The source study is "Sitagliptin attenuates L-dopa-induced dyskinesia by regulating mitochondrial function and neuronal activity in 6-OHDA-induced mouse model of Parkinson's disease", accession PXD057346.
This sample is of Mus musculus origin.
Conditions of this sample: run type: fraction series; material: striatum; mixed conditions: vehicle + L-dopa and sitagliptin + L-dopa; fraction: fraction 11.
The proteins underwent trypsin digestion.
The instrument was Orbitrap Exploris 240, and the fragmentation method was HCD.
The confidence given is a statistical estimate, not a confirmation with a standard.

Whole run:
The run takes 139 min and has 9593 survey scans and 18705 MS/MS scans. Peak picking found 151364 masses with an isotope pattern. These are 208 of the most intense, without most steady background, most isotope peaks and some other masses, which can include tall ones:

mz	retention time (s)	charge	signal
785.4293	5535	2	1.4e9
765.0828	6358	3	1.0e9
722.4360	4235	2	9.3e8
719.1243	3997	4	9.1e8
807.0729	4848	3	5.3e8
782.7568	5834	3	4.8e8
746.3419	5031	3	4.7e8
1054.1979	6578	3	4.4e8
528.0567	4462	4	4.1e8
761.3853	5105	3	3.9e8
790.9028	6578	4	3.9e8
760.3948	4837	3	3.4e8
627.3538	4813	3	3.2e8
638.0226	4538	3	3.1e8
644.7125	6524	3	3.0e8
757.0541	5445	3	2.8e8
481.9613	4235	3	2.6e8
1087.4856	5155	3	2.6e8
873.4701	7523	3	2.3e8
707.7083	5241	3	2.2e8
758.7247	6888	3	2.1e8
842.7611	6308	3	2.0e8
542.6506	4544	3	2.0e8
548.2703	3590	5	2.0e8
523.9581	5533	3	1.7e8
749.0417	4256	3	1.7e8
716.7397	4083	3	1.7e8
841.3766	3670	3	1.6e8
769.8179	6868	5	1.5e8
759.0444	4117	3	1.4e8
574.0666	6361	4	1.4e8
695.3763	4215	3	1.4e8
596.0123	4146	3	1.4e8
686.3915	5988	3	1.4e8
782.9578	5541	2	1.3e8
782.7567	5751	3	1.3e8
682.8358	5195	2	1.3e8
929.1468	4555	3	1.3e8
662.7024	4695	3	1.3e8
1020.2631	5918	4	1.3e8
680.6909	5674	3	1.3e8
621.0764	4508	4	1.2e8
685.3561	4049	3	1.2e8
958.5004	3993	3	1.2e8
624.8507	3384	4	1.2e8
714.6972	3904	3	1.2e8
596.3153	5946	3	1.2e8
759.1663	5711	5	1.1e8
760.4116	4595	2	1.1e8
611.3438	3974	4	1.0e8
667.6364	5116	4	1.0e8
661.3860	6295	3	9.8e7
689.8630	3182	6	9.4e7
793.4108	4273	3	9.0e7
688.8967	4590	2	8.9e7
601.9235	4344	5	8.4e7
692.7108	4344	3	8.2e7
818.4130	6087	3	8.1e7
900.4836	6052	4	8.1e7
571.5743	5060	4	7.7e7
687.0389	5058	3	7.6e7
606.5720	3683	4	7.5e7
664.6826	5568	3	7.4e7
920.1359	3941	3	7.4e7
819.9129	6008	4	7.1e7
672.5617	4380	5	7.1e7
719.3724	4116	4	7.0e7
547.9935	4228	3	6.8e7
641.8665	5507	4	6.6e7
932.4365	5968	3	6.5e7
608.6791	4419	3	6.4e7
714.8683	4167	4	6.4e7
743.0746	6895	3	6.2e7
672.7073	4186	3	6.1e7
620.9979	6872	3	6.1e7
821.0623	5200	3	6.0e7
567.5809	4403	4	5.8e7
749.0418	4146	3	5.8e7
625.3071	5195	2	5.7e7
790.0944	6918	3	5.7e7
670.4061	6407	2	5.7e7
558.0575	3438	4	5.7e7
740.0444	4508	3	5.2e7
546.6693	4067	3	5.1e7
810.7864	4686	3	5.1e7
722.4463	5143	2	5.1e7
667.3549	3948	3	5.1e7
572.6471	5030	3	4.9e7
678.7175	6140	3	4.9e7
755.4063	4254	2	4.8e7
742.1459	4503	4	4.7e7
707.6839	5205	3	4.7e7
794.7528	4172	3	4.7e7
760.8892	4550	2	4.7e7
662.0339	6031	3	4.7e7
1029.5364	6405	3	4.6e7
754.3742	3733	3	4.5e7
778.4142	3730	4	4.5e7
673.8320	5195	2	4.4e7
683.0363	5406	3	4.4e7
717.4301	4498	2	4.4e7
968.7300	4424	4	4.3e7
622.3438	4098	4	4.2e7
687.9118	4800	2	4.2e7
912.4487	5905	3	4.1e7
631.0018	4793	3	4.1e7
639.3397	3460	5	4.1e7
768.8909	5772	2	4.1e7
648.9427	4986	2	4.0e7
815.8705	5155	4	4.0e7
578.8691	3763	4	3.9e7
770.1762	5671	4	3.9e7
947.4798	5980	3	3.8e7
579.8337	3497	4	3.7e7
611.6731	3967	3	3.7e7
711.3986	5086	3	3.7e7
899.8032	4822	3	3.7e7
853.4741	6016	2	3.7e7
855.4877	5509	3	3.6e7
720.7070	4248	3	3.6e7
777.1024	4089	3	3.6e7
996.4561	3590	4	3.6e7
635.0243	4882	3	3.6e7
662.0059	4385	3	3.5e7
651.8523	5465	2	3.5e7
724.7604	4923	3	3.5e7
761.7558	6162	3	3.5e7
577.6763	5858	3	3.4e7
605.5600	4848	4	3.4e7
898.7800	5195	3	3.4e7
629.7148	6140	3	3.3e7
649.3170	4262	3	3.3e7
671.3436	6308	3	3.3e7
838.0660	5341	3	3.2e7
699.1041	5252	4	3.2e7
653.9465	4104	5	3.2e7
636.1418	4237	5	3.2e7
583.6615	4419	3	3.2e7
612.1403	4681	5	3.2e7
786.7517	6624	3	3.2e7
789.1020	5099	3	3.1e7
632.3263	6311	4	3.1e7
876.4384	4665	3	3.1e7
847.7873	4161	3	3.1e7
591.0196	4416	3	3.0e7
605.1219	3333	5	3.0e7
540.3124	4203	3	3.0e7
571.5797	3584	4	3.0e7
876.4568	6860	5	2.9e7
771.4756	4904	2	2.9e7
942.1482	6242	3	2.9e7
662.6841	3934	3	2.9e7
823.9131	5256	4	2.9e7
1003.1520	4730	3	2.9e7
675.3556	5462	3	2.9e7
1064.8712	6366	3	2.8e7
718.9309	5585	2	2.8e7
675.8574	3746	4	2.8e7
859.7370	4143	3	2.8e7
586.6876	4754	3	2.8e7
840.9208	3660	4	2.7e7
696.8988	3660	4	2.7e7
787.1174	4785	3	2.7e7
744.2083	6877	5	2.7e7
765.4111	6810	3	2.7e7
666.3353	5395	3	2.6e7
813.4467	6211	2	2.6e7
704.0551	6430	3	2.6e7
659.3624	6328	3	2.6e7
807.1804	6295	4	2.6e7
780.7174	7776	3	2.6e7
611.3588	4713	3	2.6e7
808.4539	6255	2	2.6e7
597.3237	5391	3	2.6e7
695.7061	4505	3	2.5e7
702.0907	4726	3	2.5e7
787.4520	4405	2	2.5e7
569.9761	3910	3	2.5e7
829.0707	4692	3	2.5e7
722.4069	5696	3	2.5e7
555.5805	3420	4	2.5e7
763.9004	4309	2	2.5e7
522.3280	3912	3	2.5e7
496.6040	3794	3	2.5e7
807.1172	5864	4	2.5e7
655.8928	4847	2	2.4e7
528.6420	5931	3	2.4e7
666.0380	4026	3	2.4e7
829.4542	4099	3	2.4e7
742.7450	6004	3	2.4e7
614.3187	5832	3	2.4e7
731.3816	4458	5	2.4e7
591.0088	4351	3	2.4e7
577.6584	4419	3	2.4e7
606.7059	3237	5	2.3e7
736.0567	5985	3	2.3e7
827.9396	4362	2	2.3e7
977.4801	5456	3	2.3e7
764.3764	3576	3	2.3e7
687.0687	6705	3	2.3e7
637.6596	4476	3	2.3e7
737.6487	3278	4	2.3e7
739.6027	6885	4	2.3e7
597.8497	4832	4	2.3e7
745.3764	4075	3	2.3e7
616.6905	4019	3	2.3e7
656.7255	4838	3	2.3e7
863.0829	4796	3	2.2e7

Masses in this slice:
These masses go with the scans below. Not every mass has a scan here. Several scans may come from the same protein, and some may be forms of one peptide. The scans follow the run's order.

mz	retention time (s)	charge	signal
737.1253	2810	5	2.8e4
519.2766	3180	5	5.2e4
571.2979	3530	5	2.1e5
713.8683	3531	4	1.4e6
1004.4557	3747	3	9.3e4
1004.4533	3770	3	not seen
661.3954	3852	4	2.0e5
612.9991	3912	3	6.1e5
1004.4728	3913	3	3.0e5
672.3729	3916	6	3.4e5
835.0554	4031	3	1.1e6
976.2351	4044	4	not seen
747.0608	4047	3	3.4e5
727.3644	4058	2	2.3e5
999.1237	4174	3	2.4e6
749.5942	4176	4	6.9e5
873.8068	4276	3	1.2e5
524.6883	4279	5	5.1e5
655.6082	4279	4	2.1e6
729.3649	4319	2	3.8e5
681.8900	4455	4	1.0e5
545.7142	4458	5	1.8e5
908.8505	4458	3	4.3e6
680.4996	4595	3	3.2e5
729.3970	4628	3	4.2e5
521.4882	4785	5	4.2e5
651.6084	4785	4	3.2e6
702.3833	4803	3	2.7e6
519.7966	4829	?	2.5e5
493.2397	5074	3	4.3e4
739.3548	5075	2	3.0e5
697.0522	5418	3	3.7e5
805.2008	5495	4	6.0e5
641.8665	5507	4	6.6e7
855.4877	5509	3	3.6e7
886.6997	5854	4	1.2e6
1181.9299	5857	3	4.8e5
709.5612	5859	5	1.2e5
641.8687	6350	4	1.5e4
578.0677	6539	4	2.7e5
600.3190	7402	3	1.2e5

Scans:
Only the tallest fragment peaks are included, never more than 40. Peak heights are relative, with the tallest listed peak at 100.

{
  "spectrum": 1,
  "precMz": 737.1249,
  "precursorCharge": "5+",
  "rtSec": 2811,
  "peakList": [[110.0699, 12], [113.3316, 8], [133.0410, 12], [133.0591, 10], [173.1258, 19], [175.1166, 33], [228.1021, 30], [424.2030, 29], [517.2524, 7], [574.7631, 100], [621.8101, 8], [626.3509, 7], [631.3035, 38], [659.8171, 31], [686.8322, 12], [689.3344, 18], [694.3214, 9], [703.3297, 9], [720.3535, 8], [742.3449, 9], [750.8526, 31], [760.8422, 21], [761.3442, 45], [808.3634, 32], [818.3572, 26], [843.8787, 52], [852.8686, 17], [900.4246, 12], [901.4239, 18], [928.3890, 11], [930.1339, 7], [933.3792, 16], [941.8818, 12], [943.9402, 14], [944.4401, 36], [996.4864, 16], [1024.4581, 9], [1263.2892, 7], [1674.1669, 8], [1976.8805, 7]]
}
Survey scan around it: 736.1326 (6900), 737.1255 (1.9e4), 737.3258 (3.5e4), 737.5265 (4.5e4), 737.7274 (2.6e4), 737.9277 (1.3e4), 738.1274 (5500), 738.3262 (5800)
Call: [TMT6plex]-DSGRSDVSDIGSDN[Deamidated]C[Carbamidomethyl]SLADEEQTPRDYIGHR
Conf.: 90%
From: Brefeldin A-inhibited guanine nucleotide-exchange protein 3 (Arfgef3, Q3UGY8)
Fragment ions: 110.0699 imm(H), 133.0410 imm(C(cam)), 175.1166 y1, 424.2030 b6++, 517.2524 b8++, 574.7631 b9++, 621.8101 y10++, 631.3035 b10++, 659.8171 b11++, 694.3214 b12-H2O++, 703.3297 b12++, 742.3449 y12-NH3++, 750.8526 y12++, 760.8422 b13++, 808.3634 y13++, 818.3572 b14++, 843.8787 y14++, 900.4246 y15++, 933.3792 b16-NH3++, 941.8818 b16++, 943.9402 y16++, 996.4864 y8-NH3

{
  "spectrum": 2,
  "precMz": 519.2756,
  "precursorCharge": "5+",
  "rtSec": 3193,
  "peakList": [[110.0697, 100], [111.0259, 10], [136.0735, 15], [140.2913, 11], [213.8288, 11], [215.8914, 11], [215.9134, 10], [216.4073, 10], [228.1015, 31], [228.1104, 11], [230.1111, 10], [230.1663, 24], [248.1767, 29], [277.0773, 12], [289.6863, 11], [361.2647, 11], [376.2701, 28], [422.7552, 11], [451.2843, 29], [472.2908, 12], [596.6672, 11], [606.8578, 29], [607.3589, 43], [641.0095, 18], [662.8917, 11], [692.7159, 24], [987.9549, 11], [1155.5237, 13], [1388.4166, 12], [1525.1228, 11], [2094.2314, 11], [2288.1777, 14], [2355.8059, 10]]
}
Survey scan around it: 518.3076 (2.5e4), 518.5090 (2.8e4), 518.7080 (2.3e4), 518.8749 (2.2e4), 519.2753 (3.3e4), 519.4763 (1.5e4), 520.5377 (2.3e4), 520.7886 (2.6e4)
Call: no confident match

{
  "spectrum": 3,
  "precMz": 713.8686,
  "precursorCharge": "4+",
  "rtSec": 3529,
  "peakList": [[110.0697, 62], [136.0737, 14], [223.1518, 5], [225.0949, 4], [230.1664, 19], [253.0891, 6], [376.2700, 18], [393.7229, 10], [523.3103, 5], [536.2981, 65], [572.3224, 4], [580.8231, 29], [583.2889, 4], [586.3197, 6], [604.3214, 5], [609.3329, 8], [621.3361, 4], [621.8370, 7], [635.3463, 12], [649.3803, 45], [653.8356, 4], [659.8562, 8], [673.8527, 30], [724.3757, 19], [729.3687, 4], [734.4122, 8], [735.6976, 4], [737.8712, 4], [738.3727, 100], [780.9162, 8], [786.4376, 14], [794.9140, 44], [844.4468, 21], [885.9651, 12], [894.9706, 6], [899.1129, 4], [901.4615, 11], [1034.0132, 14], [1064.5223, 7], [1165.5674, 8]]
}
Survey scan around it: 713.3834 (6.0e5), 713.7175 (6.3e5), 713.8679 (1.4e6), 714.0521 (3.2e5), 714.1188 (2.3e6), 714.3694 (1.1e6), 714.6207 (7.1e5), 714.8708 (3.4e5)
Call: [TMT6plex]-SLK[TMT6plex]EEDGEEIVTYDHLC[Carbamidomethyl]K[TMT6plex]
Conf.: 99%
From: Protein Churchill (Churc1, Q6DG52)
Fragment ions: 110.0697 imm(H), 136.0737 imm(Y), 225.0949 int. DH-CO, 230.1664 cleaved tag, 253.0891 int. DH, 376.2700 y1, 393.7229 y4++, 523.3103 b5++, 536.2981 y2, 580.8231 b6++, 583.2889 y7++, 609.3329 b7++, 649.3803 y3, 673.8527 b8++, 729.3687 b9-H2O++, 738.3727 b9++, 786.4376 y4, 794.9140 b10++, 844.4468 b11++, 885.9651 b12-H2O++, 894.9706 b12++, 901.4615 y5, 1034.0132 b14++, 1064.5223 y6, 1165.5674 y7

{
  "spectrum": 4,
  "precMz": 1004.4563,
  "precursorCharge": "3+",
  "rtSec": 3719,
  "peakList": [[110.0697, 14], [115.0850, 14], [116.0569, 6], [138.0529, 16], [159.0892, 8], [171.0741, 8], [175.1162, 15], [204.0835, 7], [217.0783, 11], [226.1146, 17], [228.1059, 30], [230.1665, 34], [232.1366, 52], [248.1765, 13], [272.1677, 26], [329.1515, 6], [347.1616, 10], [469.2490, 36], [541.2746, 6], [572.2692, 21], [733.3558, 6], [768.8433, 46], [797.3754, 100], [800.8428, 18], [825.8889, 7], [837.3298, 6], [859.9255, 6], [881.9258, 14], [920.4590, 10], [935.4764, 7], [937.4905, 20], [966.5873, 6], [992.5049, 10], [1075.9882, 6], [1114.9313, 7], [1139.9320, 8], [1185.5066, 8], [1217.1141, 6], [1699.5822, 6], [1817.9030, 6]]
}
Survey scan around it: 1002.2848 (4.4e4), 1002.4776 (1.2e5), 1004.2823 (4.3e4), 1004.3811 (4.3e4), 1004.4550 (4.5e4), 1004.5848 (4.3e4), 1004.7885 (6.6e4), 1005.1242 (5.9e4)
Call: [TMT6plex]-NRQPPDSGPM[Oxidation]C[Carbamidomethyl]DLLWSDPQPQN[Deamidated]GR
Conf.: 90%
From: Serine/threonine-protein phosphatase 5 (Ppp5c, Q60676)
Fragment ions: 159.0892 imm(W), 175.1162 y1, 226.1146 int. QP, 230.1665 cleaved tag, 232.1366 y2, 329.1515 y3-H2O, 347.1616 y3, 469.2490 b6++, 541.2746 b8++, 572.2692 y5, 797.3754 y7, 800.8428 b12++, 920.4590 b6-NH3, 937.4905 b6, 1185.5066 y10

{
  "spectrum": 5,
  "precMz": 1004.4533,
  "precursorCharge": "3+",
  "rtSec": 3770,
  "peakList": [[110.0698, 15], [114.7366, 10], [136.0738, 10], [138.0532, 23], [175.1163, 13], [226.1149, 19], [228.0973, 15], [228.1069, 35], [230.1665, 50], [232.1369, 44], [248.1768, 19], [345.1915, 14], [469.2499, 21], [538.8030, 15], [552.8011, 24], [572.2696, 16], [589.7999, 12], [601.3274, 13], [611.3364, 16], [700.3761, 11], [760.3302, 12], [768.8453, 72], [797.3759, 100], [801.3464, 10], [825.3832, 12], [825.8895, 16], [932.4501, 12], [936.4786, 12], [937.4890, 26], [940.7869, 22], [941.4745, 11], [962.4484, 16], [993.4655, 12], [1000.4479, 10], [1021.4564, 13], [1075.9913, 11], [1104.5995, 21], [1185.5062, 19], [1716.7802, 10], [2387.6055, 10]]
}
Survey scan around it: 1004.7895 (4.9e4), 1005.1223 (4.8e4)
Same precursor as scan 4. Recurring here: that scan's b6, b6++, y1, y2, y5, y7 and y10.
Call: [TMT6plex]-NRQPPDSGPM[Oxidation]C[Carbamidomethyl]DLLWSDPQPQN[Deamidated]GR
Conf.: 90%
From: Serine/threonine-protein phosphatase 5 (Ppp5c, Q60676)
Fragment ions: 175.1163 y1, 230.1665 cleaved tag, 232.1369 y2, 469.2499 b6++, 572.2696 y5, 589.7999 b9++, 611.3364 b3-NH3, 797.3759 y7, 937.4890 b6, 1185.5062 y10

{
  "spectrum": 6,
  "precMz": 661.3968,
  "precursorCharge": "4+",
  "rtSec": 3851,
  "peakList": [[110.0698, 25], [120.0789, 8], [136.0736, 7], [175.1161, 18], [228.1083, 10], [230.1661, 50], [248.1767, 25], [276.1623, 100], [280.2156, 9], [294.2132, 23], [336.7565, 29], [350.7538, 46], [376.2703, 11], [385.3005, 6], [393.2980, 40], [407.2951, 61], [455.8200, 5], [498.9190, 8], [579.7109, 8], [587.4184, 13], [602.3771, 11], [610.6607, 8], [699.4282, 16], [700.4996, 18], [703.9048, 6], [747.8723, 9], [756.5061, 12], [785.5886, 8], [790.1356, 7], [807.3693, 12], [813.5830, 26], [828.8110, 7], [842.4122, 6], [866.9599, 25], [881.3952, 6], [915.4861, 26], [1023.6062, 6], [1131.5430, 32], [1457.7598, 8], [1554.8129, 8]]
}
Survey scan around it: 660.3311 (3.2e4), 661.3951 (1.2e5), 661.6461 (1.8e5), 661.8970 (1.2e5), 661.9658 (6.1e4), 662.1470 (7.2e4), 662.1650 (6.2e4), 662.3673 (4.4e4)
Call: [TMT6plex]-K[TMT6plex]LLPPFK[TMT6plex]PQVTSEVDTR
Conf.: 90%
From: RAC-beta serine/threonine-protein kinase (Akt2, Q60823)
Fragment ions: 120.0789 imm(F), 175.1161 y1, 230.1661 cleaved tag, 276.1623 y2, 294.2132 b1++, 350.7538 b2++, 407.2951 b3++, 455.8200 b4++, 579.7109 b9+++, 587.4184 b1, 602.3771 int. PFK[TMT6plex], 610.6607 y14+++, 699.4282 int. PPFK[TMT6plex], 700.4996 b2, 756.5061 b7++, 785.5886 a3, 807.3693 y7, 813.5830 b3, 866.9599 y13++, 915.4861 y14++, 1131.5430 y10

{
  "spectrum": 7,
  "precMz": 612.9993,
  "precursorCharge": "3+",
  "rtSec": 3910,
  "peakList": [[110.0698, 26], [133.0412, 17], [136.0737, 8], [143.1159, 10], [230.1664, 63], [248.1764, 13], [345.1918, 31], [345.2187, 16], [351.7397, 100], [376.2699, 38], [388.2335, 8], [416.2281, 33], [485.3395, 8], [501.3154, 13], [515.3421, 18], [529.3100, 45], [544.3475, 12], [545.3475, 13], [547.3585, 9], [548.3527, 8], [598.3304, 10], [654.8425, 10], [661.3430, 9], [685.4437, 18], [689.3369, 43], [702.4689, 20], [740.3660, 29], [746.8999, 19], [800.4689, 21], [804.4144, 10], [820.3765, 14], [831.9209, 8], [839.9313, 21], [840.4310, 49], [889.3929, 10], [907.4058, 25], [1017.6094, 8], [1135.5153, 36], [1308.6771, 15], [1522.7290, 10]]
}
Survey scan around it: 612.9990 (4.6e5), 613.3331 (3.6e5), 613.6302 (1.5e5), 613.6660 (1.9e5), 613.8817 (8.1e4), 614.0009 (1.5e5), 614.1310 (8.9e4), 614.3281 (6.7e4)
Call: [TMT6plex]-DAIC[Carbamidomethyl]MSLDGLRK[TMT6plex]
Conf.: 99%
From: Brefeldin A-inhibited guanine nucleotide-exchange protein 3 (Arfgef3, Q3UGY8)
Fragment ions: 133.0412 imm(C(cam)), 230.1664 cleaved tag, 345.1918 b1, 351.7397 y4++, 376.2699 y1, 388.2335 a2, 416.2281 b2, 501.3154 a3, 515.3421 y2-NH3, 529.3100 b3, 654.8425 y9++, 661.3430 a4, 685.4437 y4-NH3, 689.3369 b4, 702.4689 y4, 746.8999 y11++, 800.4689 y5-NH3, 820.3765 b5, 889.3929 b6-H2O, 907.4058 b6, 1017.6094 y7, 1135.5153 b8, 1308.6771 y9

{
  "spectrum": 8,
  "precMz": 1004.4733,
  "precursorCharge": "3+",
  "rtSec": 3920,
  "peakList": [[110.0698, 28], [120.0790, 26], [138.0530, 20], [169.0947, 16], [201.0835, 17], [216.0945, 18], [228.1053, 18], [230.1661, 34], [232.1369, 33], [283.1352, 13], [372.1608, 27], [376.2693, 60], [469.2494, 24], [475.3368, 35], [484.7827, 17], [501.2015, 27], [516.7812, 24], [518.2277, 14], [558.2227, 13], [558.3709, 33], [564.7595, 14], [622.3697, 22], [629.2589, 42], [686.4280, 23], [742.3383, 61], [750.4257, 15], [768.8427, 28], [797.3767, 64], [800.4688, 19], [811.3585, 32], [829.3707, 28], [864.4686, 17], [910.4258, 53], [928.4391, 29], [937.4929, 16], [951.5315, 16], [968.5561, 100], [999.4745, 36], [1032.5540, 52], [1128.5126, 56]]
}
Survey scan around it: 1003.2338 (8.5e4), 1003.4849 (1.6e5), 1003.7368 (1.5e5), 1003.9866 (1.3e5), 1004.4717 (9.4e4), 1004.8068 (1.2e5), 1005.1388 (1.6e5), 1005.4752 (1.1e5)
Call: unknown

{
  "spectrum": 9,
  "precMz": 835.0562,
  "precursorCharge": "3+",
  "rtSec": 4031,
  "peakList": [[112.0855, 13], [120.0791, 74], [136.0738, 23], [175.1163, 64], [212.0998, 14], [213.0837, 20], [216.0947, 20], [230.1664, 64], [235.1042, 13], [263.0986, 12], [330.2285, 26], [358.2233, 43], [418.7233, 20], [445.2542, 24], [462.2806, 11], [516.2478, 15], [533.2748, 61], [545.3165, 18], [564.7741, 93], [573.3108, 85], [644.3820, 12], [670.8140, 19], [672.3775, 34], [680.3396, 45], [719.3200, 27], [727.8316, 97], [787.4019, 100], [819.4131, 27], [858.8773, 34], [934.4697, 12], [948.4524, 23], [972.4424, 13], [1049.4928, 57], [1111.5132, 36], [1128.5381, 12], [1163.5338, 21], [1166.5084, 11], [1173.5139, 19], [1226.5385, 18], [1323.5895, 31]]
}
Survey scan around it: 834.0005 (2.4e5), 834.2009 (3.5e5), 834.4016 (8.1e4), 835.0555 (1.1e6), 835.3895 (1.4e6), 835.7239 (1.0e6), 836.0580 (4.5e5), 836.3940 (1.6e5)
Call: [TMT6plex]-QSQVDFDNPDYERFPNFR
Conf.: 99%
From: Hypoxia-inducible factor 1-alpha inhibitor (Hif1an, Q8BLR9)
Fragment ions: 112.0855 imm(R-NH3), 120.0791 imm(F), 136.0738 imm(Y), 175.1163 y1, 212.0998 int. NP, 213.0837 int. PD, 216.0947 int. SQ, 230.1664 cleaved tag, 235.1042 int. DF-CO, 263.0986 int. DF, 330.2285 a1, 358.2233 b1, 418.7233 y6++, 445.2542 b2, 516.2478 y4-NH3, 533.2748 y4, 545.3165 a3, 564.7741 y8++, 573.3108 b3, 644.3820 a4, 670.8140 y10++, 672.3775 b4, 680.3396 y5, 719.3200 y11-NH3++, 727.8316 y11++, 787.4019 b5, 819.4131 y6-NH3, 858.8773 y13++, 934.4697 b6, 948.4524 y7-NH3, 1049.4928 b7, 1111.5132 y8-NH3, 1128.5381 y8, 1163.5338 b8, 1226.5385 y9-NH3, 1323.5895 y10-NH3

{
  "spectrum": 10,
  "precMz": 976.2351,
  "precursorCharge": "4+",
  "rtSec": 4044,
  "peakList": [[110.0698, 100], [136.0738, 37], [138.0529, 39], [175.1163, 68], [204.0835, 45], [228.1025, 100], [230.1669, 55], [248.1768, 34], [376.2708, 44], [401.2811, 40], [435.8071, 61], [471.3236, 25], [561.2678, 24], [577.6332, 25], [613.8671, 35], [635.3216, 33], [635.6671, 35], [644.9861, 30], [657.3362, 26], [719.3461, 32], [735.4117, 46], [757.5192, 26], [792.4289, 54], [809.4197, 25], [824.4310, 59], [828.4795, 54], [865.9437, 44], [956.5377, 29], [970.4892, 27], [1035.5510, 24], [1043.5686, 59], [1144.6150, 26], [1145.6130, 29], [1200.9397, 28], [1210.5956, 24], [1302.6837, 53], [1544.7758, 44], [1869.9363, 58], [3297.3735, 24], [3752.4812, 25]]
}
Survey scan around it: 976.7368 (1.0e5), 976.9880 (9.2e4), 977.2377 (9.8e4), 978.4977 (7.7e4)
Call: [TMT6plex]-K[TMT6plex]AVLASM[Oxidation]DNENM[Oxidation]HTPDIGGQGTTSQAIQDIIR
Conf.: 90%
From: Isocitrate dehydrogenase [NAD] subunit gamma 1, mitochondrial (Idh3g, P70404)
Fragment ions: 110.0698 imm(H), 175.1163 y1, 230.1669 cleaved tag, 401.2811 y3, 435.8071 b4++, 471.3236 b5++, 757.5192 b3, 824.4310 b11++, 828.4795 y7, 956.5377 y8, 1043.5686 y9, 1144.6150 y10, 1145.6130 y10 isotope, 1302.6837 y12, 1544.7758 y15, 1869.9363 y18

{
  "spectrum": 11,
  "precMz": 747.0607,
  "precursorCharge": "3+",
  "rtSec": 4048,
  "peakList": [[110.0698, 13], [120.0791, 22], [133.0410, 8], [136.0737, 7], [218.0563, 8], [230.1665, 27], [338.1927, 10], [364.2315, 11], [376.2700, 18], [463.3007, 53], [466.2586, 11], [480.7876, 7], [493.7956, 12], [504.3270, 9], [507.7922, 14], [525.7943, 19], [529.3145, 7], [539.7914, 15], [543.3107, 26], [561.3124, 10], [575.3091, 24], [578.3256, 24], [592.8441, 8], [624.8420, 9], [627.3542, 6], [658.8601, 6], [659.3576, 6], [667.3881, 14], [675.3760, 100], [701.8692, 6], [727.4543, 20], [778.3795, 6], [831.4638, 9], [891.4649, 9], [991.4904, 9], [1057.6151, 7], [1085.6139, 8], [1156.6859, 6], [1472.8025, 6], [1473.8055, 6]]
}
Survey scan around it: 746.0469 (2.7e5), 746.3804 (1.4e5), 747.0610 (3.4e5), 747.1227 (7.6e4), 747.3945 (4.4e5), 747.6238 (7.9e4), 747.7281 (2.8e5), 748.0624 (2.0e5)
Call: [TMT6plex]-RILDGM[Oxidation]FAVC[Carbamidomethyl]GVPDSK[TMT6plex]
Conf.: 99%
From: Histidine--tRNA ligase, cytoplasmic (Hars1, Q61035)
Fragment ions: 120.0791 imm(F), 133.0410 imm(C(cam)), 218.0563 int. C[Carbamidomethyl]G, 230.1665 cleaved tag, 338.1927 y4++, 364.2315 b4++, 376.2700 y1, 463.3007 y2, 466.2586 b6++, 539.7914 b7++, 575.3091 b8++, 578.3256 y3, 624.8420 b9++, 675.3760 y4, 727.4543 b4, 831.4638 y6, 991.4904 y7, 1085.6139 b8-CH4SO

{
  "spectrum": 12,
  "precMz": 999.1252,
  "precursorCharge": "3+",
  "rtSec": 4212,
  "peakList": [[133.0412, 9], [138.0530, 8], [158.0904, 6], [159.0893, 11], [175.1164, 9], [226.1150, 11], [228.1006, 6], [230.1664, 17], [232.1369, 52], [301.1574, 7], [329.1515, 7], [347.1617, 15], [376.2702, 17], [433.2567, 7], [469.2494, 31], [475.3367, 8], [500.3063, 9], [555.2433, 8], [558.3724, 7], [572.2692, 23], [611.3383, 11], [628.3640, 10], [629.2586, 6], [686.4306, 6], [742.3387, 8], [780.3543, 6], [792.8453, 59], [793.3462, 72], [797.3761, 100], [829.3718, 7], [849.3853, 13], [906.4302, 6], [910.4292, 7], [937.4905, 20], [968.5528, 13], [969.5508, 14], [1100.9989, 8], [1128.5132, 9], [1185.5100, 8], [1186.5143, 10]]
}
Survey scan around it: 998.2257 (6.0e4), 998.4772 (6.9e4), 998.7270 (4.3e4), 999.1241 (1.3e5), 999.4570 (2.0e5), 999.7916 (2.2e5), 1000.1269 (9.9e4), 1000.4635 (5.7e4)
Against scan 5, the neutral mass is about 15.98 Da lighter. The peaks in common include scan 5's b6, b6++, y1, y2, y5, y7 and y10.
Call: [TMT6plex]-NRQPPDSGPMC[Carbamidomethyl]DLLWSDPQPQN[Deamidated]GR
Conf.: 90%
From: Serine/threonine-protein phosphatase 5 (Ppp5c, Q60676)
Fragment ions: 133.0412 imm(C(cam)), 158.0904 y1-NH3, 159.0893 imm(W), 175.1164 y1, 226.1150 int. QP, 230.1664 cleaved tag, 232.1369 y2, 329.1515 y3-H2O, 347.1617 y3, 469.2494 b6++, 500.3063 b2, 555.2433 y5-NH3, 572.2692 y5, 611.3383 b3-NH3, 628.3640 b3, 780.3543 y7-NH3, 792.8453 b12++, 793.3462 b12++ isotope, 797.3761 y7, 849.3853 b13++, 937.4905 b6, 1185.5100 y10, 1186.5143 y10 isotope

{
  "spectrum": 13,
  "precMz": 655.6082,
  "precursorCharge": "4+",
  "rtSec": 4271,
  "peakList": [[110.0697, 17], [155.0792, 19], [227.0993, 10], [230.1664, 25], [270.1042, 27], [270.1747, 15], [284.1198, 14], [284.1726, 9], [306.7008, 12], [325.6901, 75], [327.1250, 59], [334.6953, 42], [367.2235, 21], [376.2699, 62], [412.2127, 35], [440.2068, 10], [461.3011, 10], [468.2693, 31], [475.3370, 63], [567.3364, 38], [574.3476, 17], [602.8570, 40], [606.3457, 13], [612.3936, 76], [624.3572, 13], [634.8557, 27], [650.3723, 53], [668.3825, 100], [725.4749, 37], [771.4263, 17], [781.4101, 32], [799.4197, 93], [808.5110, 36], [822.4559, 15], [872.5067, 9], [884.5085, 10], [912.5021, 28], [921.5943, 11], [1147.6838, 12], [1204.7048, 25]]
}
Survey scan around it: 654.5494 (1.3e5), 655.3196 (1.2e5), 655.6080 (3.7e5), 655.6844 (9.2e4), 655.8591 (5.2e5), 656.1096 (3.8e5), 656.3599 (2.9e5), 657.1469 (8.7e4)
Call: [TMT6plex]-HTVTMIPGDGIGPELM[Oxidation]LHVK[TMT6plex]
Conf.: 99%
From: Isocitrate dehydrogenase [NAD] subunit gamma 1, mitochondrial (Idh3g, P70404)
Fragment ions: 110.0697 imm(H), 155.0792 int. PG, 227.0993 int. PE, 230.1664 cleaved tag, 270.1042 int. PGD, 284.1198 int. GPE, 284.1726 b3++, 306.7008 y3++, 325.6901 b4-H2O++, 327.1250 int. PGDG, 334.6953 b4++, 367.2235 b1, 376.2699 y1, 440.2068 int. PGDGI, 468.2693 b2, 475.3370 y2, 567.3364 b3, 574.3476 y8-CH4SO++, 602.8570 y9-CH4SO++, 606.3457 y8++, 612.3936 y3, 634.8557 y9++, 650.3723 b4-H2O, 668.3825 b4, 725.4749 y4, 771.4263 a5, 781.4101 b5-H2O, 799.4197 b5, 808.5110 y5-CH4SO, 872.5067 y5, 884.5085 a6, 912.5021 b6, 921.5943 y6-CH4SO, 1147.6838 y8-CH4SO, 1204.7048 y9-CH4SO

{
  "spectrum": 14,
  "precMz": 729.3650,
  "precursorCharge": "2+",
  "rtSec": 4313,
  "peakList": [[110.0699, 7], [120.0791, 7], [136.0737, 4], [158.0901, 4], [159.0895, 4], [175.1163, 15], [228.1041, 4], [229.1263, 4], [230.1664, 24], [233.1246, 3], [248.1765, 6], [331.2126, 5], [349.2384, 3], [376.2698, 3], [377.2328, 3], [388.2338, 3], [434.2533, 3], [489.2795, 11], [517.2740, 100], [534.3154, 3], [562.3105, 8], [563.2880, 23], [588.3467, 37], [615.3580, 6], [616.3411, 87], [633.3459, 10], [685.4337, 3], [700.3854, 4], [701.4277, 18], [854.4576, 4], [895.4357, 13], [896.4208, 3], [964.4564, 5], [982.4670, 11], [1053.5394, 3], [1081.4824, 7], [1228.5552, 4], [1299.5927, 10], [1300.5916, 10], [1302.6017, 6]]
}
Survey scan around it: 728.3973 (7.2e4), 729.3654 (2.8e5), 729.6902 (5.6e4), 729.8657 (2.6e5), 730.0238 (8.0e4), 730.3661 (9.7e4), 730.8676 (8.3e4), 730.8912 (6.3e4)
Call: [TMT6plex]-FGQAFDSVMAR
Conf.: 99%
From: Tyrosine-protein kinase receptor TYRO3 (Tyro3, P55144)
Fragment ions: 120.0791 imm(F), 158.0901 y1-NH3, 175.1163 y1, 229.1263 y2-NH3, 230.1664 cleaved tag, 349.2384 a1, 377.2328 b1, 434.2533 b2, 534.3154 a3, 562.3105 b3, 563.2880 y5, 633.3459 b4, 895.4357 b6, 896.4208 y8, 964.4564 b7-H2O, 982.4670 b7

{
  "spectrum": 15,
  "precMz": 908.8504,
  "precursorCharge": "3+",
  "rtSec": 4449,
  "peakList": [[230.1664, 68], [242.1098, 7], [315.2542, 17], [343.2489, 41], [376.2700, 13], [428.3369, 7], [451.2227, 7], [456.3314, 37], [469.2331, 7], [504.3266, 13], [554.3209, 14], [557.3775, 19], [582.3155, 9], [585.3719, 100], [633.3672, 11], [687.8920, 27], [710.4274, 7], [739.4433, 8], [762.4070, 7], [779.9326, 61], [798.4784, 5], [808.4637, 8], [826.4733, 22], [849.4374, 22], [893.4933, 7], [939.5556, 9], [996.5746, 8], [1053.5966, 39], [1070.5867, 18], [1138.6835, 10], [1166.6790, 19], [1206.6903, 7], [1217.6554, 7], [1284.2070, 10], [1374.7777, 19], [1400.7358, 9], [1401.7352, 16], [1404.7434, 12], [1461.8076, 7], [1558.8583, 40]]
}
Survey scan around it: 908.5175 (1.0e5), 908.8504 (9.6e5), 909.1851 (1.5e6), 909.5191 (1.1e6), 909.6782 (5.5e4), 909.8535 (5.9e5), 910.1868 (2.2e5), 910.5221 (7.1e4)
Call: [TMT6plex]-LLEPGSLGGIPSPAK[TMT6plex]SEEQK[TMT6plex]
Conf.: 99%
From: Mitochondrial import inner membrane translocase subunit Tim22 (Timm22, Q9CQ85)
Fragment ions: 230.1664 cleaved tag, 242.1098 int. PGS, 315.2542 a1, 343.2489 b1, 376.2700 y1, 428.3369 a2, 456.3314 b2, 469.2331 int. PGSLGG, 504.3266 y2, 557.3775 a3, 585.3719 b3, 633.3672 y3, 687.8920 y8++, 710.4274 int. PSPAK[TMT6plex], 739.4433 b5, 762.4070 y4, 779.9326 y10++, 798.4784 a6, 808.4637 b6-H2O, 826.4733 b6, 849.4374 y5, 893.4933 y13++, 939.5556 b7, 996.5746 b8, 1053.5966 b9, 1070.5867 y17++, 1138.6835 a10, 1166.6790 b10, 1206.6903 y6, 1374.7777 y8, 1461.8076 y9, 1558.8583 y10

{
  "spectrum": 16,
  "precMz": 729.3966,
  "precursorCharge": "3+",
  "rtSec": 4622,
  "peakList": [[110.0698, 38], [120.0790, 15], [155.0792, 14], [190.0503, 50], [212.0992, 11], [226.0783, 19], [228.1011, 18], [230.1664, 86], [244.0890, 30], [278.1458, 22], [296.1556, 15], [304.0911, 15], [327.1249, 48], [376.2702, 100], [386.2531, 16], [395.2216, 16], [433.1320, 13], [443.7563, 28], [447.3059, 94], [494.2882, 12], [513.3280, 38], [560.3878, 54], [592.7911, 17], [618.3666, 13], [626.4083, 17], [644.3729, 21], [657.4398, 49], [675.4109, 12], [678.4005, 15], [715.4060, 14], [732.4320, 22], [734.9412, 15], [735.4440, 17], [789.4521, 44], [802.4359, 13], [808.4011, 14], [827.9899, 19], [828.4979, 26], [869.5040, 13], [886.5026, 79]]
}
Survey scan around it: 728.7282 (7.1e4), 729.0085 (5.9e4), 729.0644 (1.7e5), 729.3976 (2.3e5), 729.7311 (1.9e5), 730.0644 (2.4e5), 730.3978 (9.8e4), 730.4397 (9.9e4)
Call: [Acetyl]-M[Oxidation]NEVSVIK[TMT6plex]EGWLHK[TMT6plex]
Conf.: 99%
From: RAC-beta serine/threonine-protein kinase (Akt2, Q60823)
Fragment ions: 110.0698 imm(H), 190.0503 b1, 230.1664 cleaved tag, 304.0911 b2, 376.2702 y1, 433.1320 b3, 513.3280 y2, 626.4083 y3, 657.4398 int. SVIK[TMT6plex], 678.4005 y7++, 734.9412 y8++, 735.4440 y8++ isotope, 827.9899 y10++, 828.4979 y10++ isotope, 869.5040 y5

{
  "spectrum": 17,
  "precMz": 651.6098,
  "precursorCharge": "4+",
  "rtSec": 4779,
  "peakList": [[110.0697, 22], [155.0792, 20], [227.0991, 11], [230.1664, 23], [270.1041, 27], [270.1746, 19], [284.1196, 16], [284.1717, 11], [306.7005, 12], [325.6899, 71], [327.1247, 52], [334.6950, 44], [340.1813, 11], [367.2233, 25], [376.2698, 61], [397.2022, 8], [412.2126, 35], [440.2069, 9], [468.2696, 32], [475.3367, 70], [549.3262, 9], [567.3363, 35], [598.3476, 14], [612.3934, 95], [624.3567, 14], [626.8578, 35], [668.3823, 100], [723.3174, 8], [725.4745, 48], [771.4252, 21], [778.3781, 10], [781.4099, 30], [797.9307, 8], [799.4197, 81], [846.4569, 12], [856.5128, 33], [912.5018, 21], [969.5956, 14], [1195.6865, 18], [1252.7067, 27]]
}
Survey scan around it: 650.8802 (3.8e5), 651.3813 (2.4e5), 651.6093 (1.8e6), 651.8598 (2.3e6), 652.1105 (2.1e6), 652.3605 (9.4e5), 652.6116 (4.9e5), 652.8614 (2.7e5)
Against scan 13, the neutral mass is about 15.99 Da lighter. Shared peaks include scan 13's b4++, b5, b6, y1, y2, y3, y3++ and y4. Moved by the same mass, divided by the ion's charge: scan 13's y5 to 856.5128, y8++ to 598.3476, y9++ to 626.8578.
Call: [TMT6plex]-HTVTMIPGDGIGPELMLHVK[TMT6plex]
Conf.: 99%
From: Isocitrate dehydrogenase [NAD] subunit gamma 1, mitochondrial (Idh3g, P70404)
Fragment ions: 110.0697 imm(H), 155.0792 int. PG, 227.0991 int. PE, 230.1664 cleaved tag, 270.1041 int. PGD, 284.1196 int. GPE, 284.1717 b3++, 306.7005 y3++, 325.6899 b4-H2O++, 327.1247 int. PGDG, 334.6950 b4++, 340.1813 int. PEL, 367.2233 b1, 376.2698 y1, 397.2022 int. IGPE, 440.2069 int. PGDGI, 468.2696 b2, 475.3367 y2, 549.3262 b3-H2O, 567.3363 b3, 598.3476 y8++, 612.3934 y3, 626.8578 y9++, 668.3823 b4, 725.4745 y4, 771.4252 a5, 781.4099 b5-H2O, 797.9307 y13++, 799.4197 b5, 846.4569 y14++, 856.5128 y5, 912.5018 b6, 969.5956 y6, 1195.6865 y8, 1252.7067 y9

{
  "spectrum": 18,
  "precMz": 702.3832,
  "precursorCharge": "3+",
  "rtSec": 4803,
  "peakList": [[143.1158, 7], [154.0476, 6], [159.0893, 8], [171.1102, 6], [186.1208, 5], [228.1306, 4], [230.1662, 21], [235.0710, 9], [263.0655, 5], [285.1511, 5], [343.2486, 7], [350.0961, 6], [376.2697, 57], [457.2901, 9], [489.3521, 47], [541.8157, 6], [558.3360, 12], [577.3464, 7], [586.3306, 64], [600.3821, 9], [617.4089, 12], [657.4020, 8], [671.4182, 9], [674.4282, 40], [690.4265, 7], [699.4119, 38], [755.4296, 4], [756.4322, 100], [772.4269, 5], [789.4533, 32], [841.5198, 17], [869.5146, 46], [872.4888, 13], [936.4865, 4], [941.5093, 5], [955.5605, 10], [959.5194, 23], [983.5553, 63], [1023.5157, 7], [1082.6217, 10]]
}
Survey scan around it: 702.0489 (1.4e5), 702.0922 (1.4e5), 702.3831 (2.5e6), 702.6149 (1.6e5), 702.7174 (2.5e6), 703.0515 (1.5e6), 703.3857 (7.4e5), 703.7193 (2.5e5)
Call: [TMT6plex]-LNEIGLNVSM[Oxidation]DGQLK[TMT6plex]
Conf.: 99%
From: Isoform 4 of Microtubule-associated protein 4 (Map4, P27546-4) (or a close relative)
Fragment ions: 143.1158 int. IG-CO, 171.1102 int. IG, 228.1306 int. LN, 230.1662 cleaved tag, 235.0710 int. SM[Oxidation], 263.0655 int. M[Oxidation]D, 285.1511 int. GLN, 343.2486 b1, 350.0961 int. SM[Oxidation]D, 376.2697 y1, 457.2901 b2, 489.3521 y2, 558.3360 a3, 586.3306 b3, 600.3821 y3-NH3, 617.4089 y3, 657.4020 y4-NH3, 671.4182 a4, 674.4282 y4, 699.4119 b4, 756.4322 b5, 772.4269 y5-NH3, 789.4533 y5, 841.5198 a6, 869.5146 b6, 872.4888 y6-CH4SO, 936.4865 y6, 955.5605 a7, 959.5194 y7-CH4SO, 983.5553 b7, 1023.5157 y7, 1082.6217 b8

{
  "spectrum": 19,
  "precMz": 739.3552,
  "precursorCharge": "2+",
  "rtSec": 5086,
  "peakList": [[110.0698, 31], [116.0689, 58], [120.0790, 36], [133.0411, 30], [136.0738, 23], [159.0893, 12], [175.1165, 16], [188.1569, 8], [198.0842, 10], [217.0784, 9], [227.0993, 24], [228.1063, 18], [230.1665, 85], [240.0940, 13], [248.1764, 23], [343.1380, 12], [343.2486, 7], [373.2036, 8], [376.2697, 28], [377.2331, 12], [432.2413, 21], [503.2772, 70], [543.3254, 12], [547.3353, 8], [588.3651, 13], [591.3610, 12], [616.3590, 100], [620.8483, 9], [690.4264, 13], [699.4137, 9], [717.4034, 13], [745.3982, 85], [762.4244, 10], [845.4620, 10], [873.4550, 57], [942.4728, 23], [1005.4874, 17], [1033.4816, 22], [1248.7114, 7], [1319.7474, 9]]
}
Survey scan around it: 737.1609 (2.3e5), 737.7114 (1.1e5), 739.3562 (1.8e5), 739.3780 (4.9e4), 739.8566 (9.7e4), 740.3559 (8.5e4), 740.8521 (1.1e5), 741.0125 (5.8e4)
Call: [TMT6plex]-MAALEQC[Carbamidomethyl]LSEP
Conf.: 99%
From: Neurochondrin (Ncdn, Q9Z0E0)
Fragment ions: 116.0689 y1, 133.0411 imm(C(cam)), 217.0784 int. SE, 227.0993 y2-H2O, 230.1665 cleaved tag, 432.2413 b2, 503.2772 b3, 588.3651 a4, 616.3590 b4, 717.4034 a5, 745.3982 b5, 845.4620 a6, 873.4550 b6, 1005.4874 a7, 1033.4816 b7

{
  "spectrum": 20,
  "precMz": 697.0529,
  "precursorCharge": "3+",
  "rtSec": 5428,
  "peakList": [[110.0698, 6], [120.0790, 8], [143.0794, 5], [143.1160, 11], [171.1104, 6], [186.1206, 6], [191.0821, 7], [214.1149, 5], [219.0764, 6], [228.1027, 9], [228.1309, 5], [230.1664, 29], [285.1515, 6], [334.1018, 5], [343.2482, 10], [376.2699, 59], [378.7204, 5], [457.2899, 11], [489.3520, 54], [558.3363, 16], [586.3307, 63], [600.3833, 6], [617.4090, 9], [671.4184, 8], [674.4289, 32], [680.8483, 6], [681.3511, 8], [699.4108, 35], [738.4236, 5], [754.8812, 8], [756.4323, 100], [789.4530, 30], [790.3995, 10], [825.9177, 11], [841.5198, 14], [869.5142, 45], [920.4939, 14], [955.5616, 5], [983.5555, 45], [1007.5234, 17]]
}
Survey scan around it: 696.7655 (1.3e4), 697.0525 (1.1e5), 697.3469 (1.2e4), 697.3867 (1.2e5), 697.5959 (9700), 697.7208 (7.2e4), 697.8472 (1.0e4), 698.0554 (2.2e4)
Relative to scan 18, this peptide measures about 15.99 Da lighter. Recurring here: scan 18's b5, b6, b7, y1, y2, y3, y4 and y5. Moved by the same mass: that scan's y6 to 920.4939, y7 to 1007.5234.
Call: [TMT6plex]-LNEIGLNVSMDGQLK[TMT6plex]
Conf.: 99%
From: Isoform 4 of Microtubule-associated protein 4 (Map4, P27546-4) (or a close relative)
Fragment ions: 143.1160 int. IG-CO, 171.1104 int. IG, 186.1206 int. NV-CO, 191.0821 int. SM-CO, 214.1149 int. NV, 219.0764 int. SM, 228.1309 int. LN, 230.1664 cleaved tag, 285.1515 int. GLN, 334.1018 int. SMD, 343.2482 b1, 376.2699 y1, 457.2899 b2, 489.3520 y2, 558.3363 a3, 586.3307 b3, 600.3833 y3-NH3, 617.4090 y3, 671.4184 a4, 674.4289 y4, 699.4108 b4, 738.4236 b5-H2O, 756.4323 b5, 789.4530 y5, 841.5198 a6, 869.5142 b6, 920.4939 y6, 955.5616 a7, 983.5555 b7, 1007.5234 y7

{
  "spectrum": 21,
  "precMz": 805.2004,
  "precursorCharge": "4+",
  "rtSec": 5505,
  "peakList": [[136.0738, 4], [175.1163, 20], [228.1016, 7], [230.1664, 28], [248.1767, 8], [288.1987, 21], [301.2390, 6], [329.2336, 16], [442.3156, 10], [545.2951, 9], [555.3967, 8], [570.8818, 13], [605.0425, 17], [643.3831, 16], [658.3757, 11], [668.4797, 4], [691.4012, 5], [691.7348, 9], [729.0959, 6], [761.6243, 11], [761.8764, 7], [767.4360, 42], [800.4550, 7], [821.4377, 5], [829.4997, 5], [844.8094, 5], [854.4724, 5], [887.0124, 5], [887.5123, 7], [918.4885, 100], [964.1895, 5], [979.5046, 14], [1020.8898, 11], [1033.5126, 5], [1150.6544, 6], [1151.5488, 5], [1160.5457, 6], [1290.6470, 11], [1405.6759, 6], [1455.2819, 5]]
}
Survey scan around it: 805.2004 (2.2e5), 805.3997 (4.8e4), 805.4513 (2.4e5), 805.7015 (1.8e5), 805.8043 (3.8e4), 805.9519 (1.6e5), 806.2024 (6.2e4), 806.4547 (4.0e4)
Call: [TMT6plex]-VLLLK[TMT6plex]DAK[TMT6plex]EDDSGLDPYIQELR
Conf.: 99%
From: Uroporphyrinogen-III synthase (Uros, P51163)
Fragment ions: 136.0738 imm(Y), 175.1163 y1, 230.1664 cleaved tag, 288.1987 y2, 301.2390 a1, 329.2336 b1, 442.3156 b2, 545.2951 y4, 555.3967 b3, 570.8818 b6++, 605.0425 b10+++, 643.3831 b11+++, 658.3757 y5, 668.4797 b4, 691.4012 b13+++, 691.7348 b13+++ isotope, 729.0959 b14+++, 767.4360 b15+++, 821.4377 y6, 918.4885 y7, 1033.5126 y8, 1150.6544 b15++, 1290.6470 y11, 1405.6759 y12

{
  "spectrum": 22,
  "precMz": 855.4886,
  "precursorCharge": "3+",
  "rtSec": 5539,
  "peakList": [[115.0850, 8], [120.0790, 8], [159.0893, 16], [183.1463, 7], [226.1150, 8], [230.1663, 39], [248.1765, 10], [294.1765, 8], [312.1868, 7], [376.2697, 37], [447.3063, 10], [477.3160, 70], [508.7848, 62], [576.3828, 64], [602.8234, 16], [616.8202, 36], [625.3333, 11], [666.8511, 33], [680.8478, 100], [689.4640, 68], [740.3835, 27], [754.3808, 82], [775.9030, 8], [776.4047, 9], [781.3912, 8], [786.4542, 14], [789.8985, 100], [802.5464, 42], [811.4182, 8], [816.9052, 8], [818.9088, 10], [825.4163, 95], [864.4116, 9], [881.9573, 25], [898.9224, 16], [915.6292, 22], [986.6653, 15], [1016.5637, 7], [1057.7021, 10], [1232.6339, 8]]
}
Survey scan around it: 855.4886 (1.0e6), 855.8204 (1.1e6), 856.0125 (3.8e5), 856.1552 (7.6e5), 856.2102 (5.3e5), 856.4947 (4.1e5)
Call: [TMT6plex]-EAK[TMT6plex]NDSEQFAALLLVTK[TMT6plex]
Conf.: 99%
From: Neurochondrin (Ncdn, Q9Z0E0)
Fragment ions: 120.0790 imm(F), 230.1663 cleaved tag, 376.2697 y1, 477.3160 y2, 508.7848 b5++, 576.3828 y3, 616.8202 b7++, 680.8478 b8++, 689.4640 y4, 754.3808 b9++, 781.3912 b10-NH3++, 789.8985 b10++, 802.5464 y5, 816.9052 b11-NH3++, 825.4163 b11++, 881.9573 b12++, 915.6292 y6, 986.6653 y7, 1016.5637 b5, 1057.7021 y8, 1232.6339 b7

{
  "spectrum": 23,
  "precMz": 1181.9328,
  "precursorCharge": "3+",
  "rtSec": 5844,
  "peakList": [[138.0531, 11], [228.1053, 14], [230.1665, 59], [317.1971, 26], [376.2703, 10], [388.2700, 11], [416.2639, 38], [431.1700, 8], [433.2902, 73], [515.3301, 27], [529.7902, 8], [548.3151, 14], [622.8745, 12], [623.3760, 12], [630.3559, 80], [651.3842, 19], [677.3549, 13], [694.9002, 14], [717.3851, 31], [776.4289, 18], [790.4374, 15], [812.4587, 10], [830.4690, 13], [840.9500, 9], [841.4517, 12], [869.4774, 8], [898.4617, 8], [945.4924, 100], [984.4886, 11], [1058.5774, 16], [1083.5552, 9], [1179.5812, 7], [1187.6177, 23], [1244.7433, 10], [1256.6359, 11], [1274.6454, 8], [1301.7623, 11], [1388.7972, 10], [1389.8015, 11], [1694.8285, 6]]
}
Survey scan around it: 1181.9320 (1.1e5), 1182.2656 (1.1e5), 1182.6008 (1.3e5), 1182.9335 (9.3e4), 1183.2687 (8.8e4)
Call: [TMT6plex]-SVVDSLDIESMTIEDEYSGPK[TMT6plex]LEDGK[TMT6plex]
Conf.: 99%
From: Serine/threonine-protein phosphatase 5 (Ppp5c, Q60676)
Fragment ions: 230.1665 cleaved tag, 317.1971 b1, 376.2703 y1, 388.2700 a2, 416.2639 b2, 431.1700 int. DSLD, 433.2902 y2, 515.3301 b3, 548.3151 y3, 622.8745 y7++, 623.3760 y7++ isotope, 630.3559 b4, 651.3842 y8++, 677.3549 y4, 694.9002 y9++, 717.3851 b5, 776.4289 y10++, 790.4374 y5, 812.4587 b6-H2O, 830.4690 b6, 840.9500 y11++, 841.4517 y11++ isotope, 869.4774 int. PK[TMT6plex]LEDG, 898.4617 y12++, 945.4924 b7, 1058.5774 b8, 1187.6177 b9, 1244.7433 y7, 1256.6359 b10-H2O, 1274.6454 b10, 1301.7623 y8, 1388.7972 y9, 1389.8015 y9 isotope

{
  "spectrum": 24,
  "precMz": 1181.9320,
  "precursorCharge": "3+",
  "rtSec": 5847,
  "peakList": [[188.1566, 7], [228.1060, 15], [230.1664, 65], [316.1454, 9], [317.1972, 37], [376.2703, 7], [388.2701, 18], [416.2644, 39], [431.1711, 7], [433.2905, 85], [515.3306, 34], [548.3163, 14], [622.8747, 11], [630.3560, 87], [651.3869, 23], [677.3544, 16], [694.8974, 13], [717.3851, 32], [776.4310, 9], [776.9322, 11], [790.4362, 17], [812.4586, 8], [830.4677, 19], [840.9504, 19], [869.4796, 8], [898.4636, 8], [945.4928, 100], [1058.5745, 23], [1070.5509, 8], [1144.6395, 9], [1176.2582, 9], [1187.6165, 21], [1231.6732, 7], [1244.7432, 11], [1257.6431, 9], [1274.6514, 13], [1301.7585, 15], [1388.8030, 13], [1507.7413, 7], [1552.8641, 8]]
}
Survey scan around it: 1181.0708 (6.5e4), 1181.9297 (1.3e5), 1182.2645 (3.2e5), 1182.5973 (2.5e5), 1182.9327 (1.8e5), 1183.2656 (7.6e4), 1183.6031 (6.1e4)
The same precursor as scan 23 and at about the same time. Shared peaks include that scan's y7++, y8, y8++, y9, y9++, y10++, y11++ and y12++.
Call: [TMT6plex]-SVVDSLDIESMTIEDEYSGPK[TMT6plex]LEDGK[TMT6plex]
Conf.: 99%
From: Serine/threonine-protein phosphatase 5 (Ppp5c, Q60676)
Fragment ions: 230.1664 cleaved tag, 316.1454 int. DSL, 317.1972 b1, 376.2703 y1, 388.2701 a2, 416.2644 b2, 431.1711 int. DSLD, 433.2905 y2, 515.3306 b3, 548.3163 y3, 622.8747 y7++, 630.3560 b4, 651.3869 y8++, 677.3544 y4, 694.8974 y9++, 717.3851 b5, 776.4310 y10++, 776.9322 y10++ isotope, 790.4362 y5, 812.4586 b6-H2O, 830.4677 b6, 840.9504 y11++, 869.4796 int. PK[TMT6plex]LEDG, 898.4636 y12++, 945.4928 b7, 1058.5745 b8, 1176.2582 prec-NH3+++, 1187.6165 b9, 1244.7432 y7, 1274.6514 b10, 1301.7585 y8, 1388.8030 y9

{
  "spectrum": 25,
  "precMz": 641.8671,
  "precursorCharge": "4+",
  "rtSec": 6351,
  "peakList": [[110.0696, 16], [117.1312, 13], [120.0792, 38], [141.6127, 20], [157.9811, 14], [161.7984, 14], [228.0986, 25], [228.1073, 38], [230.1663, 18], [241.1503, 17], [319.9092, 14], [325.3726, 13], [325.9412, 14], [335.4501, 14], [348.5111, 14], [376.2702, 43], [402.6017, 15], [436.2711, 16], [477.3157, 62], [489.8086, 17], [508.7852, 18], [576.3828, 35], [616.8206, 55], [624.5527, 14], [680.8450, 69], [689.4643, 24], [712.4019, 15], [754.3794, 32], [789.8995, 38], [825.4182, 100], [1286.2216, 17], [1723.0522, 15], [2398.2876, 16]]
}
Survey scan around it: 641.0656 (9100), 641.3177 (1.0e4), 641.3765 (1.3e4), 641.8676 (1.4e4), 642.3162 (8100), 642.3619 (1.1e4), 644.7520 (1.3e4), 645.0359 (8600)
The same neutral mass as scan 22, at another charge, but 14 min later. Recurring here: that scan's b8++, b9++, b10++, b11++, y1, y2, y3 and y4.
Call: [TMT6plex]-EAK[TMT6plex]NDSEQFAALLLVTK[TMT6plex]
Conf.: 99%
From: Neurochondrin (Ncdn, Q9Z0E0)
Fragment ions: 120.0792 imm(F), 230.1663 cleaved tag, 376.2702 y1, 477.3157 y2, 508.7852 b5++, 576.3828 y3, 616.8206 b7++, 680.8450 b8++, 689.4643 y4, 754.3794 b9++, 789.8995 b10++, 825.4182 b11++

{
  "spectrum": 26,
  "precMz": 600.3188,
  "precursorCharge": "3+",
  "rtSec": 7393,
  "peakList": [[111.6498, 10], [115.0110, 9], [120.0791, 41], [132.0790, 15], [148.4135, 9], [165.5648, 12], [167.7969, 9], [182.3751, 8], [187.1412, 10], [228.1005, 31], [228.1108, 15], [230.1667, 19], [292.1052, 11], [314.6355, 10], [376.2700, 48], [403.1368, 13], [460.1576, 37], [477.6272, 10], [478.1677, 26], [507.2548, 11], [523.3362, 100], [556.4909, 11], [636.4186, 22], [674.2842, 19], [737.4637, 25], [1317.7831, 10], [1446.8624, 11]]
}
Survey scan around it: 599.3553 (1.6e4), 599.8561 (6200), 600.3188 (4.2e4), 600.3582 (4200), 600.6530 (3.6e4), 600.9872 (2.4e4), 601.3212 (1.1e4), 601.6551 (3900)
Call: none found

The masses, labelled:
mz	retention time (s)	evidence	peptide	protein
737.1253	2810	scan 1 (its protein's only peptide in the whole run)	[TMT6plex]-DSGRSDVSDIGSDN[Deamidated]C[Carbamidomethyl]SLADEEQTPRDYIGHR	Arfgef3 (rests on one peptide)
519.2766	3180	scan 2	unlabelled	-
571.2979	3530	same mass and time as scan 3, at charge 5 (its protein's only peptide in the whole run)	[TMT6plex]-SLK[TMT6plex]EEDGEEIVTYDHLC[Carbamidomethyl]K[TMT6plex]	Churc1 (rests on one peptide)
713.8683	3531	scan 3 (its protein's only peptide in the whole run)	[TMT6plex]-SLK[TMT6plex]EEDGEEIVTYDHLC[Carbamidomethyl]K[TMT6plex]	Churc1 (rests on one peptide)
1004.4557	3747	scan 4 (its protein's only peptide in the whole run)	[TMT6plex]-NRQPPDSGPM[Oxidation]C[Carbamidomethyl]DLLWSDPQPQN[Deamidated]GR	Ppp5c (rests on one peptide)
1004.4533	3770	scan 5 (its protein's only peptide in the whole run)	[TMT6plex]-NRQPPDSGPM[Oxidation]C[Carbamidomethyl]DLLWSDPQPQN[Deamidated]GR	Ppp5c (rests on one peptide)
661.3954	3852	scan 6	[TMT6plex]-K[TMT6plex]LLPPFK[TMT6plex]PQVTSEVDTR	Akt2
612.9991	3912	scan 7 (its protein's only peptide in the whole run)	[TMT6plex]-DAIC[Carbamidomethyl]MSLDGLRK[TMT6plex]	Arfgef3 (rests on one peptide)
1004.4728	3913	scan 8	unlabelled	-
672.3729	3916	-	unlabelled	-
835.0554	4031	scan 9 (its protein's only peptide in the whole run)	[TMT6plex]-QSQVDFDNPDYERFPNFR	Hif1an (rests on one peptide)
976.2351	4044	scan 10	[TMT6plex]-K[TMT6plex]AVLASM[Oxidation]DNENM[Oxidation]HTPDIGGQGTTSQAIQDIIR	Idh3g
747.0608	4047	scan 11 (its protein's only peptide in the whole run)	[TMT6plex]-RILDGM[Oxidation]FAVC[Carbamidomethyl]GVPDSK[TMT6plex]	Hars1 (rests on one peptide)
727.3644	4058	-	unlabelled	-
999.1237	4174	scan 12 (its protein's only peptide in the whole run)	[TMT6plex]-NRQPPDSGPMC[Carbamidomethyl]DLLWSDPQPQN[Deamidated]GR	Ppp5c (rests on one peptide)
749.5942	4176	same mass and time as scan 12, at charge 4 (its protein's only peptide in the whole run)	[TMT6plex]-NRQPPDSGPMC[Carbamidomethyl]DLLWSDPQPQN[Deamidated]GR	Ppp5c (rests on one peptide)
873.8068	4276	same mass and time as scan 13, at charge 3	[TMT6plex]-HTVTMIPGDGIGPELM[Oxidation]LHVK[TMT6plex]	Idh3g
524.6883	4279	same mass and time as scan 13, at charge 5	[TMT6plex]-HTVTMIPGDGIGPELM[Oxidation]LHVK[TMT6plex]	Idh3g
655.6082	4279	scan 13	[TMT6plex]-HTVTMIPGDGIGPELM[Oxidation]LHVK[TMT6plex]	Idh3g
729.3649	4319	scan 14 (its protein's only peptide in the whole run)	[TMT6plex]-FGQAFDSVMAR	Tyro3 (rests on one peptide)
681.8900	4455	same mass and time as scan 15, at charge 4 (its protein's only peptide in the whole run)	[TMT6plex]-LLEPGSLGGIPSPAK[TMT6plex]SEEQK[TMT6plex]	Timm22 (rests on one peptide)
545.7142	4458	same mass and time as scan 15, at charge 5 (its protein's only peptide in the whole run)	[TMT6plex]-LLEPGSLGGIPSPAK[TMT6plex]SEEQK[TMT6plex]	Timm22 (rests on one peptide)
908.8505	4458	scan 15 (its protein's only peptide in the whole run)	[TMT6plex]-LLEPGSLGGIPSPAK[TMT6plex]SEEQK[TMT6plex]	Timm22 (rests on one peptide)
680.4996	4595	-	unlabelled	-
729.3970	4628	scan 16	[Acetyl]-M[Oxidation]NEVSVIK[TMT6plex]EGWLHK[TMT6plex]	Akt2
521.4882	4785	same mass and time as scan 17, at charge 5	[TMT6plex]-HTVTMIPGDGIGPELMLHVK[TMT6plex]	Idh3g
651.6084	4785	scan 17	[TMT6plex]-HTVTMIPGDGIGPELMLHVK[TMT6plex]	Idh3g
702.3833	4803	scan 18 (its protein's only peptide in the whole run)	[TMT6plex]-LNEIGLNVSM[Oxidation]DGQLK[TMT6plex]	Map4 (or a close relative) (rests on one peptide)
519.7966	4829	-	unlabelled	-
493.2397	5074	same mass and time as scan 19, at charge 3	[TMT6plex]-MAALEQC[Carbamidomethyl]LSEP	Ncdn
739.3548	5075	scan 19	[TMT6plex]-MAALEQC[Carbamidomethyl]LSEP	Ncdn
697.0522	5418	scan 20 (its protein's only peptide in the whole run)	[TMT6plex]-LNEIGLNVSMDGQLK[TMT6plex]	Map4 (or a close relative) (rests on one peptide)
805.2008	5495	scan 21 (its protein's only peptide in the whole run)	[TMT6plex]-VLLLK[TMT6plex]DAK[TMT6plex]EDDSGLDPYIQELR	Uros (rests on one peptide)
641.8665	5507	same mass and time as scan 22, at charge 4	[TMT6plex]-EAK[TMT6plex]NDSEQFAALLLVTK[TMT6plex]	Ncdn
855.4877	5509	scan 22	[TMT6plex]-EAK[TMT6plex]NDSEQFAALLLVTK[TMT6plex]	Ncdn
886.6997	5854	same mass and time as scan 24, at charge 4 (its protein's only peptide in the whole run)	[TMT6plex]-SVVDSLDIESMTIEDEYSGPK[TMT6plex]LEDGK[TMT6plex]	Ppp5c (rests on one peptide)
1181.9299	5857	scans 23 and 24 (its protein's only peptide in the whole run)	[TMT6plex]-SVVDSLDIESMTIEDEYSGPK[TMT6plex]LEDGK[TMT6plex]	Ppp5c (rests on one peptide)
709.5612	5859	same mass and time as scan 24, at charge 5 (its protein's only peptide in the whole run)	[TMT6plex]-SVVDSLDIESMTIEDEYSGPK[TMT6plex]LEDGK[TMT6plex]	Ppp5c (rests on one peptide)
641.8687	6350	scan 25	[TMT6plex]-EAK[TMT6plex]NDSEQFAALLLVTK[TMT6plex]	Ncdn
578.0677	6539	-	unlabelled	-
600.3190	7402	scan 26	unlabelled	-

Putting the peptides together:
- Scans 1 and 7: 2 peptides of Brefeldin A-inhibited guanine nucleotide-exchange protein 3 (Arfgef3, Q3UGY8). These scans cover residues 617-647 and 905-916 of its 2170 residues.
- Scans 4, 5, 12, 23 and 24: 2 peptides of Serine/threonine-protein phosphatase 5 (Ppp5c, Q60676). These scans cover residues 160-185 and 372-395 of its 499 residues.
- Scans 6 and 16: 2 peptides of RAC-beta serine/threonine-protein kinase (Akt2, Q60823). These scans cover residues 1-14 and 421-437 of its 481 residues.
- Scans 10, 13 and 17: 2 peptides of Isocitrate dehydrogenase [NAD] subunit gamma 1, mitochondrial (Idh3g, P70404). These scans cover residues 55-74 and 350-381 of its 393 residues.
- Scans 19, 22 and 25: 2 peptides of Neurochondrin (Ncdn, Q9Z0E0). These scans cover residues 45-61 and 719-729 of its 729 residues.